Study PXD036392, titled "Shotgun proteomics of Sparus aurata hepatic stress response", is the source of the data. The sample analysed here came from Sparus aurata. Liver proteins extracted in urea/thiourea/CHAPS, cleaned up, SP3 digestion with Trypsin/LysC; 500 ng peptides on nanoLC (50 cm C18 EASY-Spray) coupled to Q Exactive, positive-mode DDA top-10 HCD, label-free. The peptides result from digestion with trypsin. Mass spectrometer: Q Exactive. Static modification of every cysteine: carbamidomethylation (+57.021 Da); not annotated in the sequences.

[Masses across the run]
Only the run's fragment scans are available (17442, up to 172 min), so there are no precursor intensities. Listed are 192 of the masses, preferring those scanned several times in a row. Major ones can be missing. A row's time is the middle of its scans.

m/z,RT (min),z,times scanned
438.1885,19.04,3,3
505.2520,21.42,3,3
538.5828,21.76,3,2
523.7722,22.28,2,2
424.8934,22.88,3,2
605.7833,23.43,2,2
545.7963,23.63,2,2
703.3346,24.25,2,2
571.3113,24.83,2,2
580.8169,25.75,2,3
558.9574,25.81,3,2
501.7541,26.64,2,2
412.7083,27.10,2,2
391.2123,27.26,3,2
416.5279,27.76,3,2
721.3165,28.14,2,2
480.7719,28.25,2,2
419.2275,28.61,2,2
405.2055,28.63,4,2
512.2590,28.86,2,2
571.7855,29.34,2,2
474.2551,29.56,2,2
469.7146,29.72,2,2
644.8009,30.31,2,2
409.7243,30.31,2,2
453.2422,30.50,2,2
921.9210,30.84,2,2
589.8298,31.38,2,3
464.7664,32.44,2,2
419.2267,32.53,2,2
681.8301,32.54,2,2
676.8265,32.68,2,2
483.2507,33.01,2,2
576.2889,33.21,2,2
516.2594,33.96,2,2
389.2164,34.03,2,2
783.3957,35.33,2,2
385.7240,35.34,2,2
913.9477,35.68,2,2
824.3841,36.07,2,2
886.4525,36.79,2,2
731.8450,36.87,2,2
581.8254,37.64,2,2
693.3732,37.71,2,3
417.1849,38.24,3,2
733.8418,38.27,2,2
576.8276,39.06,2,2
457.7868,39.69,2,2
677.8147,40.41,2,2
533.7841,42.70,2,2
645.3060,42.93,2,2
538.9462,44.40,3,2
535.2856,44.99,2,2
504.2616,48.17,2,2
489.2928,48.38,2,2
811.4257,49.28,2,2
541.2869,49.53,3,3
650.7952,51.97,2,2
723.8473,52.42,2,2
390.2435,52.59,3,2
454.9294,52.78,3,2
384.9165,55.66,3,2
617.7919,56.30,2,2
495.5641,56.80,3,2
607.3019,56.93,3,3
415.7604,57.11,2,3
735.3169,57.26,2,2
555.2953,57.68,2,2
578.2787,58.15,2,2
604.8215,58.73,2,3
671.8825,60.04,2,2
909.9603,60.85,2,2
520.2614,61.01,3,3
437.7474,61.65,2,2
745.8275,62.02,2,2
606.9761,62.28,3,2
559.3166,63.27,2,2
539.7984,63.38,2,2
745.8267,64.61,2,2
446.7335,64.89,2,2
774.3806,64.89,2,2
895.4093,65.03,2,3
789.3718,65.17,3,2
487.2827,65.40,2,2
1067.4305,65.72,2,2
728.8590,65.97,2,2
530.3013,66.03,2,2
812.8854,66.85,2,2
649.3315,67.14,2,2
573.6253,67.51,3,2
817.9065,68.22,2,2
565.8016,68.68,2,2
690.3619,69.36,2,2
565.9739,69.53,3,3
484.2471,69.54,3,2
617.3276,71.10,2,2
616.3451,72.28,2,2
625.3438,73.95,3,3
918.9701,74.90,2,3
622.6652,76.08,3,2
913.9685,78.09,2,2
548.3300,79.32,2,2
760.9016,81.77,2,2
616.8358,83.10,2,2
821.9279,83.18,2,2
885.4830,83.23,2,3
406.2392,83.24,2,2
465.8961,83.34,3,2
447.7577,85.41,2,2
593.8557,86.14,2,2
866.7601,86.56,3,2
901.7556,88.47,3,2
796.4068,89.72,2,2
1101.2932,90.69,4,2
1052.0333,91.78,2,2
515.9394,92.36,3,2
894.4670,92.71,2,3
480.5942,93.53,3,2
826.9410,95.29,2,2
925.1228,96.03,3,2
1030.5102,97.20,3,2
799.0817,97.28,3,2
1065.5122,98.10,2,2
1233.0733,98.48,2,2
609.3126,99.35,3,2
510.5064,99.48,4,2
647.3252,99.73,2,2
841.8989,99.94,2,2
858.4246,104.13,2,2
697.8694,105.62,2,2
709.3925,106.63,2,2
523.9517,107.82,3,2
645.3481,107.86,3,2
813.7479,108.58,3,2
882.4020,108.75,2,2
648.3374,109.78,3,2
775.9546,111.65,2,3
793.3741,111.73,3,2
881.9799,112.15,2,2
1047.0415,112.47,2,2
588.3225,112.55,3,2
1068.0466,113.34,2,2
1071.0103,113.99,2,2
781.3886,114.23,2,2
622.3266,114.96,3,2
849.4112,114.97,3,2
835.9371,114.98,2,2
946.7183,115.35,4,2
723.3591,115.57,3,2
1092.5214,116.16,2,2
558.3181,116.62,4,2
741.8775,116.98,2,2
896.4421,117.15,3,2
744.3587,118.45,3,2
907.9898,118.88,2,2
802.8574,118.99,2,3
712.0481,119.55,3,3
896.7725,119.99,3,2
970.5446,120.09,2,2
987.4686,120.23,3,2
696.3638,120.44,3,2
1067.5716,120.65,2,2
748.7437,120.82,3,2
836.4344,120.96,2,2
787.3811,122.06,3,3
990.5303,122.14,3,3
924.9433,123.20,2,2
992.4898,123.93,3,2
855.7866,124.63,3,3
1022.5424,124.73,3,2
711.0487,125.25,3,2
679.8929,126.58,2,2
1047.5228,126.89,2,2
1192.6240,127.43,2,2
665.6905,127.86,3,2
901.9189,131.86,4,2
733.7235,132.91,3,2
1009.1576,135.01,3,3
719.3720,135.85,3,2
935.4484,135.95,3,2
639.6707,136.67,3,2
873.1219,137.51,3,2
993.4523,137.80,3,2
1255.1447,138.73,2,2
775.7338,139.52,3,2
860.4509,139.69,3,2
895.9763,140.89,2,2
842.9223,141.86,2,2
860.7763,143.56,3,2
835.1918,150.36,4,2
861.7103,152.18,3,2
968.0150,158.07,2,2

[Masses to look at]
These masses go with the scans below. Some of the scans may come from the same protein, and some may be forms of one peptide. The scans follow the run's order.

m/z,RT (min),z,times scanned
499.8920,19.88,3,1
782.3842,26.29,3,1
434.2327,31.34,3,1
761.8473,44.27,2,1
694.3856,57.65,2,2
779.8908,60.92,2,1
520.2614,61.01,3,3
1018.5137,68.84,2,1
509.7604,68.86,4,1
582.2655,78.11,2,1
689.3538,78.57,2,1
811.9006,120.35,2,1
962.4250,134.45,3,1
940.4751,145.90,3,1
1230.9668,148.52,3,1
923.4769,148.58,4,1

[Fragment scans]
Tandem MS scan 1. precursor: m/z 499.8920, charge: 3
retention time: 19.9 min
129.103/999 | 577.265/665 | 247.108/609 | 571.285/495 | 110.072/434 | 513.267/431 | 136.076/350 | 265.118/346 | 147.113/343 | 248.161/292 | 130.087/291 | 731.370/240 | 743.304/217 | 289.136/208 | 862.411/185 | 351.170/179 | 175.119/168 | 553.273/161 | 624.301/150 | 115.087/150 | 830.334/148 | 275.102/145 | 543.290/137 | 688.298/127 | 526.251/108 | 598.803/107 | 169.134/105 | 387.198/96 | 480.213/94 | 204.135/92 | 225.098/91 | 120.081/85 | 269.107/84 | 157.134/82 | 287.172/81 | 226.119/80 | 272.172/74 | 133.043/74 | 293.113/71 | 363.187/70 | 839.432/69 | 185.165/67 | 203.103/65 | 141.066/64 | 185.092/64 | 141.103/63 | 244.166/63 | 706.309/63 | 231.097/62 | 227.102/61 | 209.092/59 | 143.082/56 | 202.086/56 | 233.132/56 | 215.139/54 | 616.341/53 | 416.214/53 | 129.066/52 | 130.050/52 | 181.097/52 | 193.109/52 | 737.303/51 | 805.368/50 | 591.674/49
Marked peaks:
ion	m/z
y1 +K	147.113
y2 +T	248.161
y3 +D	363.187
y4 +Y	526.251
y6 +GC	743.304
y7 +S	830.334
b2 +TE	231.097
b3 +R	387.198
b5 +PS	571.285
y1-H2O	129.103
y1-NH3	130.087
b5-H2O	553.273
a2	203.103
a5	543.290
C(cam) immonium	133.043
Y immonium	136.076
Peptide candidates:
- TERPSPSGCYDTK | 99%
From: Phospholipase B-like (PLBD1, A0A671V976)

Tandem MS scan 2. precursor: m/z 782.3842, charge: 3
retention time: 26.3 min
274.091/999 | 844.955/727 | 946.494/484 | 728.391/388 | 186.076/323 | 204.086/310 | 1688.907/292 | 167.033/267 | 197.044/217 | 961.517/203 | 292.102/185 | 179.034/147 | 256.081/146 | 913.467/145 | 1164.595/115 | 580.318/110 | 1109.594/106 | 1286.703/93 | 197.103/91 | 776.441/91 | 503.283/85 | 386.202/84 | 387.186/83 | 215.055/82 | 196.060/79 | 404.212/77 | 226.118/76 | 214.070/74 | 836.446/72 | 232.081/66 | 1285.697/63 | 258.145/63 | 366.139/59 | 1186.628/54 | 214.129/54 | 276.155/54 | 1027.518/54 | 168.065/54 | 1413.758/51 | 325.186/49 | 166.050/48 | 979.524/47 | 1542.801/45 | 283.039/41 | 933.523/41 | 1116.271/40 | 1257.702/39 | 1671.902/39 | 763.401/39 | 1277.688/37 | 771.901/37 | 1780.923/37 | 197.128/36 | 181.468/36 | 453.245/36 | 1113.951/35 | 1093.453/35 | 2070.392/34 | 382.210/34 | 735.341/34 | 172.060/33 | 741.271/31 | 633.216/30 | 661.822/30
Marked peaks:
ion	m/z
y2 +EK	276.155
y3 +Q	404.212
y4 +V	503.283
y6 +PQ	728.391
y8 +GQ	913.467
y10 +PV	1109.594
y12 +PA	1277.688
b2 +GR	214.129
b6	580.318
b8 +PV	776.441
b10 +GQ	961.517
b12 +PQ	1186.628
b13 +V	1285.697
b14 +Q	1413.758
b15 +E	1542.801
b15^2	771.901
y2-H2O	258.145
y3-H2O	386.202
y3-NH3	387.186
b2-NH3	197.103
a10	933.523
a13	1257.702
ox HexNAc-2H2O	168.065
ox HexNAc-H2O	186.076
ox HexNAc	204.086
ox NeuAc-H2O	274.091
ox NeuAc	292.102
ox HexHexNAc	366.139
Y0^2	844.955
Y1^2	946.494
Y0	1688.907
internal PV	197.128
internal QP	226.118
internal PQV	325.186
internal PVGQ	382.210
internal QPQV	453.245
b13 M+1	1286.703
Peptide candidates:
- GRPT[Glycan:O-HexNAc1Hex1NeuAc1]PAPVGQPQVQEK | 90%
From: Fibrinogen beta chain (fgb, A0A671UJ46)

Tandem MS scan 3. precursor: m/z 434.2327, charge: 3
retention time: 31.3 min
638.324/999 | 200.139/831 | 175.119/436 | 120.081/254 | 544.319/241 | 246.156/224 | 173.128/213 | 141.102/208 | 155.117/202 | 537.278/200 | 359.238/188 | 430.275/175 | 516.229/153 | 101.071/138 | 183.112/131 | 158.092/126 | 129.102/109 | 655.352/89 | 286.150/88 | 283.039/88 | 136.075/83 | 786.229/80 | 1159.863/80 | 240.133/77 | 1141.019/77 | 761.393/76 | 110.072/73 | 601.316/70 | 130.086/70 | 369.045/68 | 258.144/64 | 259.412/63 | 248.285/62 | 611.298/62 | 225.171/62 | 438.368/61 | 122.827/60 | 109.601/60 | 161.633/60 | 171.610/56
Marked peaks:
ion	m/z
y1 +R	175.119
y2 +A	246.156
y3 +L	359.238
y4 +A	430.275
y5 +N	544.319
b2 +KE	258.144
b4 +EE	516.229
y1-NH3	158.092
y3-NH3^2	171.610
y6-NH3	655.352
b2-H2O	240.133
b5-H2O	611.298
Q immonium	101.071
Peptide candidates:
- KEEELQNALAR | 99%
From: Myosin, heavy chain 11a, smooth muscle (MYH11, A0A671WGG3)

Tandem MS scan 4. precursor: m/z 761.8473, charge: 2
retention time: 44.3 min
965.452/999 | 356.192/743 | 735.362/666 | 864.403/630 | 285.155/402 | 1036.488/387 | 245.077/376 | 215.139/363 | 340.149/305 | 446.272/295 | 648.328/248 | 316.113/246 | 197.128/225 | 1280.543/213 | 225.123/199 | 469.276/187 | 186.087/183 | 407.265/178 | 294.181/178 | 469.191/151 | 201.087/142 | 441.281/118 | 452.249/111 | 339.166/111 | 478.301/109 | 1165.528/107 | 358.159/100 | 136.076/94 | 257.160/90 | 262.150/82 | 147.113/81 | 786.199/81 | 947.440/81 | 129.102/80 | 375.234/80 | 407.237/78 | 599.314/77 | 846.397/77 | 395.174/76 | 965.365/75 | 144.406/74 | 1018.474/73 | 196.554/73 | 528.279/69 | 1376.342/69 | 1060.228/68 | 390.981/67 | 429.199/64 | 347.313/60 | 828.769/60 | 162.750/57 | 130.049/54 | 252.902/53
Marked peaks:
ion	m/z
y2 +SR	262.150
y3 +L	375.234
y4 +A	446.272
y6 +SD	648.328
y7 +S	735.362
y8 +E	864.403
y9 +T	965.452
y10 +A	1036.488
y11 +E	1165.528
b3 +ELD	358.159
y8-H2O	846.397
y9-H2O	947.440
y10-H2O	1018.474
b2-H2O	225.123
b3-H2O	340.149
b4-H2O	469.191
a2	215.139
internal EA	201.087
internal DE	245.077
internal DEA	316.113
internal LDEA	429.199
Peptide candidates:
- ELDEATESSDALSR | 99%
From: Myosin, heavy chain 11a, smooth muscle (MYH11, A0A671WGG3)

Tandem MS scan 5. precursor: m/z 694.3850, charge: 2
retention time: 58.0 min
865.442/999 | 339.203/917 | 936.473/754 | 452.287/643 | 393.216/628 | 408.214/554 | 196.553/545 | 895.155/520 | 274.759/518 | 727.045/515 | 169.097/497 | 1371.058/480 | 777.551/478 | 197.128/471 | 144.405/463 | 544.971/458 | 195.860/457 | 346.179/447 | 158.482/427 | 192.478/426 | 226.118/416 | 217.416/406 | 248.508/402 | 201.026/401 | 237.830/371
Marked peaks:
ion	m/z
y3 +VM[Oxidation]K	393.216
y8	865.442
y9 +A	936.473
b4	339.203
b5 +L	452.287
internal GPA	226.118
internal VVM[Oxidation]	346.179
Peptide candidates:
- LGPALATGNTVVM[Oxidation]K | 90%
From: aldehyde dehydrogenase (NAD(+)) (ALDH2, A0A671XID6)

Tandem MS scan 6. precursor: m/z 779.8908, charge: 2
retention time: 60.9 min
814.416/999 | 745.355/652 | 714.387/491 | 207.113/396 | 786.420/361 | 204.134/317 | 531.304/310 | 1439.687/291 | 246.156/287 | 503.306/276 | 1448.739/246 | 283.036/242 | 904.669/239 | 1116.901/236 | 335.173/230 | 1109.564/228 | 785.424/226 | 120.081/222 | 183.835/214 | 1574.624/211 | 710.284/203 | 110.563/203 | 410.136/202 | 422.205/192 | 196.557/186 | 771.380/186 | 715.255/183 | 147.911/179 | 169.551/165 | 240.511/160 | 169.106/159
Marked peaks:
ion	m/z
y2 +GK	204.134
y3 +M	335.173
y4 +S	422.205
y7 +PPE	745.355
b4	531.304
b7 +PGE	814.416
a4	503.306
a7	786.420
precursor-NH3^2	771.380
F immonium	120.081
Peptide candidates:
- RFNLPGEPPESMGK | 90%
From: Rab GDP dissociation inhibitor (GDI2, A0A671WSN2)

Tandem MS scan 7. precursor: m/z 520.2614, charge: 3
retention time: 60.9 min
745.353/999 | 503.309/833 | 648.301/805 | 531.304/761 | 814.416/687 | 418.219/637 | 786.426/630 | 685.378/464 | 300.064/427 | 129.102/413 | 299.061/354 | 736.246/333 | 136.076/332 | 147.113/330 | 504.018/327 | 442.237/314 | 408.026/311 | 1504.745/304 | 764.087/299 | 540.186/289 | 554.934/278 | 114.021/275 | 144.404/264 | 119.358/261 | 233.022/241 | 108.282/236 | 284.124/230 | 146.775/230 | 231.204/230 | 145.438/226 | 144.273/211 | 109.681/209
The same neutral mass as scan 6, in a different charge state and at about the same time. The peaks in common include that scan's b4, b7 and y7.
Marked peaks:
ion	m/z
y1 +K	147.113
y6	648.301
y7 +P	745.353
b3 +RFN	418.219
b4 +L	531.304
b6 +PG	685.378
b7 +E	814.416
y1-H2O	129.102
a4	503.309
a7	786.426
internal PGE	284.124
Peptide candidates:
- RFNLPGEPPESMGK | 90%
From: Rab GDP dissociation inhibitor (GDI2, A0A671WSN2)

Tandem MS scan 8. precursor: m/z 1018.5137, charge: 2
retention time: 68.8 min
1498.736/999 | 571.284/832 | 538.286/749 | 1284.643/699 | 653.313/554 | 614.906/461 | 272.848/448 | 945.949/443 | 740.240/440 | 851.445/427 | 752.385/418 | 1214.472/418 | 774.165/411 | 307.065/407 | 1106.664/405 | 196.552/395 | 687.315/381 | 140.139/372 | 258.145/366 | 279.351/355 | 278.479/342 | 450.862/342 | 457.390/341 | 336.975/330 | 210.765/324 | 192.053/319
Marked peaks:
ion	m/z
y4	538.286
y5 +D	653.313
y6 +V	752.385
y7 +V	851.445
b5	571.284
b11	1284.643
b13 +VD	1498.736
y2-H2O	258.145
Peptide candidates:
- LRGEDDKEELVVDYVEK | 90%
From: Aldehyde dehydrogenase 1 family member L1 (ALDH1L1, A0A671UEE5)

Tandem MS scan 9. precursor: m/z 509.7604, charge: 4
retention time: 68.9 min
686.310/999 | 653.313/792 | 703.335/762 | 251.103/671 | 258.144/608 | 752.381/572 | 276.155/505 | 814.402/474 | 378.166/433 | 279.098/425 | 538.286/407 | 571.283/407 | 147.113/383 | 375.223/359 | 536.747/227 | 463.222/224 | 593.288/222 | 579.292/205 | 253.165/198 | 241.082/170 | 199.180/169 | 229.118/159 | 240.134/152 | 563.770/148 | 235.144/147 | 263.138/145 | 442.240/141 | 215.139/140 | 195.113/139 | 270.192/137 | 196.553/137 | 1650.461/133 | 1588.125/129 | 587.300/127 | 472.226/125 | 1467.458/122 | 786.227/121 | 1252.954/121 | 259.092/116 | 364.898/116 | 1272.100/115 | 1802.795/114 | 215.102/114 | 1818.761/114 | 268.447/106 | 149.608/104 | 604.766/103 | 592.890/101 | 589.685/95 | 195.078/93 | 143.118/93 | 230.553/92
Same neutral mass as scan 8, at another charge and at about the same time. The peaks in common include scan 8's b5, y4, y5 and y6.
Marked peaks:
ion	m/z
y1 +K	147.113
y2 +E	276.155
y3 +V	375.223
y4 +Y	538.286
y5 +D	653.313
y6 +V	752.381
b2 +LR	270.192
b5 +GED	571.283
b6 +D	686.310
b7 +K	814.402
b8^2 +E	472.226
b9^2 +E	536.747
b10^2 +L	593.288
y2-H2O	258.144
b2-NH3	253.165
b8-H2O^2	463.222
internal VD	215.102
internal VE	229.118
internal YV-CO	235.144
internal EE-H2O	241.082
internal DY-CO	251.103
internal EE	259.092
internal YV	263.138
internal DY	279.098
internal VDY	378.166
Peptide candidates:
- LRGEDDKEELVVDYVEK | 99%
From: Aldehyde dehydrogenase 1 family member L1 (ALDH1L1, A0A671UEE5)

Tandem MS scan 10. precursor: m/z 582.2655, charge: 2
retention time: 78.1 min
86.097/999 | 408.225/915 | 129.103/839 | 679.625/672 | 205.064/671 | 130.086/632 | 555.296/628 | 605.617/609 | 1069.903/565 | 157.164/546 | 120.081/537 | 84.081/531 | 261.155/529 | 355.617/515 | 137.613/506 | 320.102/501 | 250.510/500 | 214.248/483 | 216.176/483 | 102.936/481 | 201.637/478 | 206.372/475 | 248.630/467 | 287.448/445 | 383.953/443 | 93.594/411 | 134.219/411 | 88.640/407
Marked peaks:
ion	m/z
y2 +NK	261.155
y3 +F	408.225
y4 +F	555.296
b2 +M[Oxidation]G	205.064
y1-H2O	129.103
y1-NH3	130.086
K-NH3 immonium	84.081
F immonium	120.081
Peptide candidates:
- M[Oxidation]GMSSVFFNK | 85%
- something else | 15%
From: Aldehyde dehydrogenase 1 family member L1 (ALDH1L1, A0A671UEE5)

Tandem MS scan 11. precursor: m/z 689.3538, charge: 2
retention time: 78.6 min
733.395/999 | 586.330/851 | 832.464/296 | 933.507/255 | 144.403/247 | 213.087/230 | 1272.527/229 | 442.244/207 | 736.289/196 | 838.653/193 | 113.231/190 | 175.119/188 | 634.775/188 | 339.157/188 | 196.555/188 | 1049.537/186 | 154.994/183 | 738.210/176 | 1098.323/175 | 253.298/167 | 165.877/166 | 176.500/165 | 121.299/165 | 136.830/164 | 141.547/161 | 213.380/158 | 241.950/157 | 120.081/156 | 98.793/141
Marked peaks:
ion	m/z
y1 +R	175.119
y5	586.330
y6 +F	733.395
y7 +V	832.464
y8 +T	933.507
b2-H2O	213.087
F immonium	120.081
Peptide candidates:
- ETVDTVFPSNIR | 90%
From: Fibrinogen beta chain (fgb, A0A671UJ46)

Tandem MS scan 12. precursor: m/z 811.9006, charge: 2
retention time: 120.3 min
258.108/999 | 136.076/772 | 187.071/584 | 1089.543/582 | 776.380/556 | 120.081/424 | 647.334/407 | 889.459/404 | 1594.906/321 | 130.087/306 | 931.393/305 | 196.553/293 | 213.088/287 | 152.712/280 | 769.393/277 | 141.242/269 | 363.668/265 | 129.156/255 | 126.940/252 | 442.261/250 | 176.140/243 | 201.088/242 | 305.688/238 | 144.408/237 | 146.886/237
Marked peaks:
ion	m/z
y6	647.334
y7 +E	776.380
y8 +L	889.459
y10 +AE	1089.543
b2 +DA	187.071
b3 +A	258.108
y1-NH3	130.087
internal AE	201.088
Y immonium	136.076
Peptide candidates:
- DAAYLAELETLDNGK | 90%
From: aldehyde dehydrogenase (NAD(+)) (ALDH2, A0A671XID6)

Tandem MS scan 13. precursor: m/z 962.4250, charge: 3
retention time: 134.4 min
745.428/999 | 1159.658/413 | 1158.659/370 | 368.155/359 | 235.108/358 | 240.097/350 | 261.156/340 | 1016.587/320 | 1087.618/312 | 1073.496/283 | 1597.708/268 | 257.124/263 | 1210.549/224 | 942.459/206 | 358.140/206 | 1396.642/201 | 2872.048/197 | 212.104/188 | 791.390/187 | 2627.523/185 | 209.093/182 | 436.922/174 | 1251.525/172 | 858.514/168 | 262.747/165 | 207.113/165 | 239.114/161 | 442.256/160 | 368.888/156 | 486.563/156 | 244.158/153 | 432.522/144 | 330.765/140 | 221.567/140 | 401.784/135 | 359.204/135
Marked peaks:
ion	m/z
y2 +NK	261.156
y7	942.459
y8 +M	1073.496
y9 +H	1210.549
y10 +W	1396.642
b2 +QQ	257.124
b2-H2O	239.114
b2-NH3	240.097
b3-NH3	368.155
Peptide candidates:
- QQQSNSSTPEMAAEWHMLEEFYNK | 90%
From: 26S proteasome non-ATPase regulatory subunit 13 (PSMD13, A0A671WTY6)
Probably co-isolated: YAICSAVAASAIPALVMSK, charge 2, m/z 962.01; its peaks: b2 235.108, y7 745.428, y8 858.514, y10 1016.587, y11 1087.618, y12 1158.659

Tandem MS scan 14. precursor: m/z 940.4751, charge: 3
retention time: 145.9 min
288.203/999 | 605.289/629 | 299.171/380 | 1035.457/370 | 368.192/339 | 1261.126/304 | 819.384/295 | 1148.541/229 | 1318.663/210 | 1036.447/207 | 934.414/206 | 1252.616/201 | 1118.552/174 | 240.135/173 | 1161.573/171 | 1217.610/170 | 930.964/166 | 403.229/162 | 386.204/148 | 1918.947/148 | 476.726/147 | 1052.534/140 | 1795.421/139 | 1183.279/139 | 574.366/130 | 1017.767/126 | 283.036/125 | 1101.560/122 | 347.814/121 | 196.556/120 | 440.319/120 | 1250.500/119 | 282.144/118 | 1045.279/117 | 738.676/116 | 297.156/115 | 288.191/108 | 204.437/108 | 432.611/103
Marked peaks:
ion	m/z
y2 +LR	288.203
y3 +D	403.229
y5 +SD	605.289
y7 +VD	819.384
y8 +D	934.414
y9 +T	1035.457
y10 +L	1148.541
y16^2	930.964
y21^2	1217.610
y22^2 +S	1261.126
b3 +NAL	299.171
b4 +S	386.204
y22-NH3^2	1252.616
b3-NH3	282.144
b4-H2O	368.192
Peptide candidates:
- NALSLSMLESLRENILTDVDSDDLR | 90%
From: Enoyl-CoA hydratase domain-containing protein 3, mitochondrial (ECHDC3, A0A671XYS3)

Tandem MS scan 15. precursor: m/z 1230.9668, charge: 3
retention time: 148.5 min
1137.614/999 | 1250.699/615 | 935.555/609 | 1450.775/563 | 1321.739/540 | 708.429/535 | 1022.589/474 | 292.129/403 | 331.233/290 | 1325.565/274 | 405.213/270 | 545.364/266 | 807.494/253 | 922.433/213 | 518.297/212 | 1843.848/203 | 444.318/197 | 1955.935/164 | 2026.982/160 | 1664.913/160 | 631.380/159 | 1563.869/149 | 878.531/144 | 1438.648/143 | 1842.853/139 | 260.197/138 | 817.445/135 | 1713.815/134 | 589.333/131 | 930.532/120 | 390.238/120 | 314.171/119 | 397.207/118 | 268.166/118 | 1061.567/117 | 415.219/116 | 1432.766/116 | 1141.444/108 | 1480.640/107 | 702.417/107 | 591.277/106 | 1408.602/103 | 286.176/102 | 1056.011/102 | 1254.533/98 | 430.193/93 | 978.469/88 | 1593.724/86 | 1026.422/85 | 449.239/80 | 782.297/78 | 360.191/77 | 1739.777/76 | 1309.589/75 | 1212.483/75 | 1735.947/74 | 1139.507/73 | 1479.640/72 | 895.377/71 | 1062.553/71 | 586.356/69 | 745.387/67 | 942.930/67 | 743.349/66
Marked peaks:
ion	m/z
y2 +LK	260.197
y3 +A	331.233
y4 +L	444.318
y5 +T	545.364
y6 +Y	708.429
y7 +V	807.494
y8 +A	878.531
y9 +G	935.555
y10 +S	1022.589
y11 +D	1137.614
y12 +I	1250.699
y13 +A	1321.739
y14 +E	1450.775
y15 +I	1563.869
y16 +T	1664.913
y17 +A	1735.947
b3 +LIY	390.238
b4 +Q	518.297
b5 +L	631.380
b6 +A	702.417
b7 +D	817.445
b8 +L	930.532
b9 +M	1061.567
b14	1713.815
b15 +E	1842.853
b16 +L	1955.935
b16^2	978.469
b17 +A	2026.982
y14-H2O	1432.766
b18-NH3^2	1056.011
internal LAT-H2O	268.166
internal LAT	286.176
internal YQ	292.129
internal ELA	314.171
internal IYQ	405.213
internal ELAT	415.219
internal YTLA	449.239
b15 M+1	1843.848
Peptide candidates:
- LIYQLADLMEEHQEELATIEAIDSGAVYTLALK | 99%
From: Aldehyde dehydrogenase 1 family member L1 (ALDH1L1, A0A671UEE5)

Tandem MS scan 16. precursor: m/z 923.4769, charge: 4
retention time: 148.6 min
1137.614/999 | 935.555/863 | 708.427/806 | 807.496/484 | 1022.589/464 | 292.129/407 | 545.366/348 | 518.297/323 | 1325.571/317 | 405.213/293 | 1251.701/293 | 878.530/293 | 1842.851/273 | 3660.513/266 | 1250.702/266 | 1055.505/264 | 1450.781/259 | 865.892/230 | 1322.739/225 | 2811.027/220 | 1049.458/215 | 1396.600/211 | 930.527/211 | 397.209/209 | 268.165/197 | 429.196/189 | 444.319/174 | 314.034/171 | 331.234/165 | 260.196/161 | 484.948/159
The same neutral mass as scan 15, in a different charge state and at about the same time. Recurring here: scan 15's y6, y7, y8, y9, y10, y11, y12 and y14.
Marked peaks:
ion	m/z
y2 +LK	260.196
y3 +A	331.234
y4 +L	444.319
y5 +T	545.366
y6 +Y	708.427
y7 +V	807.496
y8 +A	878.530
y9 +G	935.555
y10 +S	1022.589
y11 +D	1137.614
y12 +I	1250.702
y14 +EA	1450.781
b4	518.297
b8	930.527
b15	1842.851
b18-H2O^2	1055.505
internal YQ	292.129
internal IYQ	405.213
internal EAID	429.196
y12 M+1	1251.701
Peptide candidates:
- LIYQLADLMEEHQEELATIEAIDSGAVYTLALK | 90%
From: Aldehyde dehydrogenase 1 family member L1 (ALDH1L1, A0A671UEE5)

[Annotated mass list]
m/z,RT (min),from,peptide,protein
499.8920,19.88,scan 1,TERPSPSGCYDTK,PLBD1
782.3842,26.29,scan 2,GRPT[Glycan:O-HexNAc1Hex1NeuAc1]PAPVGQPQVQEK,fgb
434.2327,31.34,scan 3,KEEELQNALAR,MYH11
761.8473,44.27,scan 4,ELDEATESSDALSR,MYH11
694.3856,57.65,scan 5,LGPALATGNTVVM[Oxidation]K,ALDH2
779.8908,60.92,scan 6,RFNLPGEPPESMGK,GDI2
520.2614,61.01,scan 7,RFNLPGEPPESMGK,GDI2
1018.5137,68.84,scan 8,LRGEDDKEELVVDYVEK,ALDH1L1
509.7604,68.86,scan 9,LRGEDDKEELVVDYVEK,ALDH1L1
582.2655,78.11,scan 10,M[Oxidation]GMSSVFFNK,ALDH1L1
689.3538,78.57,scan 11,ETVDTVFPSNIR,fgb
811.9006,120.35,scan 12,DAAYLAELETLDNGK,ALDH2
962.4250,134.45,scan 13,QQQSNSSTPEMAAEWHMLEEFYNK,PSMD13
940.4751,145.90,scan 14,NALSLSMLESLRENILTDVDSDDLR,ECHDC3
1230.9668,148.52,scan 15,LIYQLADLMEEHQEELATIEAIDSGAVYTLALK,ALDH1L1
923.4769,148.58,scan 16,LIYQLADLMEEHQEELATIEAIDSGAVYTLALK,ALDH1L1

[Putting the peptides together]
- Scans 2 and 11: 2 peptides of Fibrinogen beta chain (fgb, A0A671UJ46). These scans cover residues 73-88 and 187-198 of its 493 residues.
- Scans 3 and 4: 2 peptides of Myosin, heavy chain 11a, smooth muscle (MYH11, A0A671WGG3). These scans cover residues 1095-1105 and 1913-1926 of its 1943 residues.
- Scans 5 and 12: 2 peptides of aldehyde dehydrogenase (NAD(+)) (ALDH2, A0A671XID6). These scans cover residues 119-133 and 200-213 of its 521 residues.
- Scans 8, 9, 10, 15 and 16: 3 peptides of Aldehyde dehydrogenase 1 family member L1 (ALDH1L1, A0A671UEE5). These scans cover residues 443-459, 536-568 and 742-751 of its 950 residues.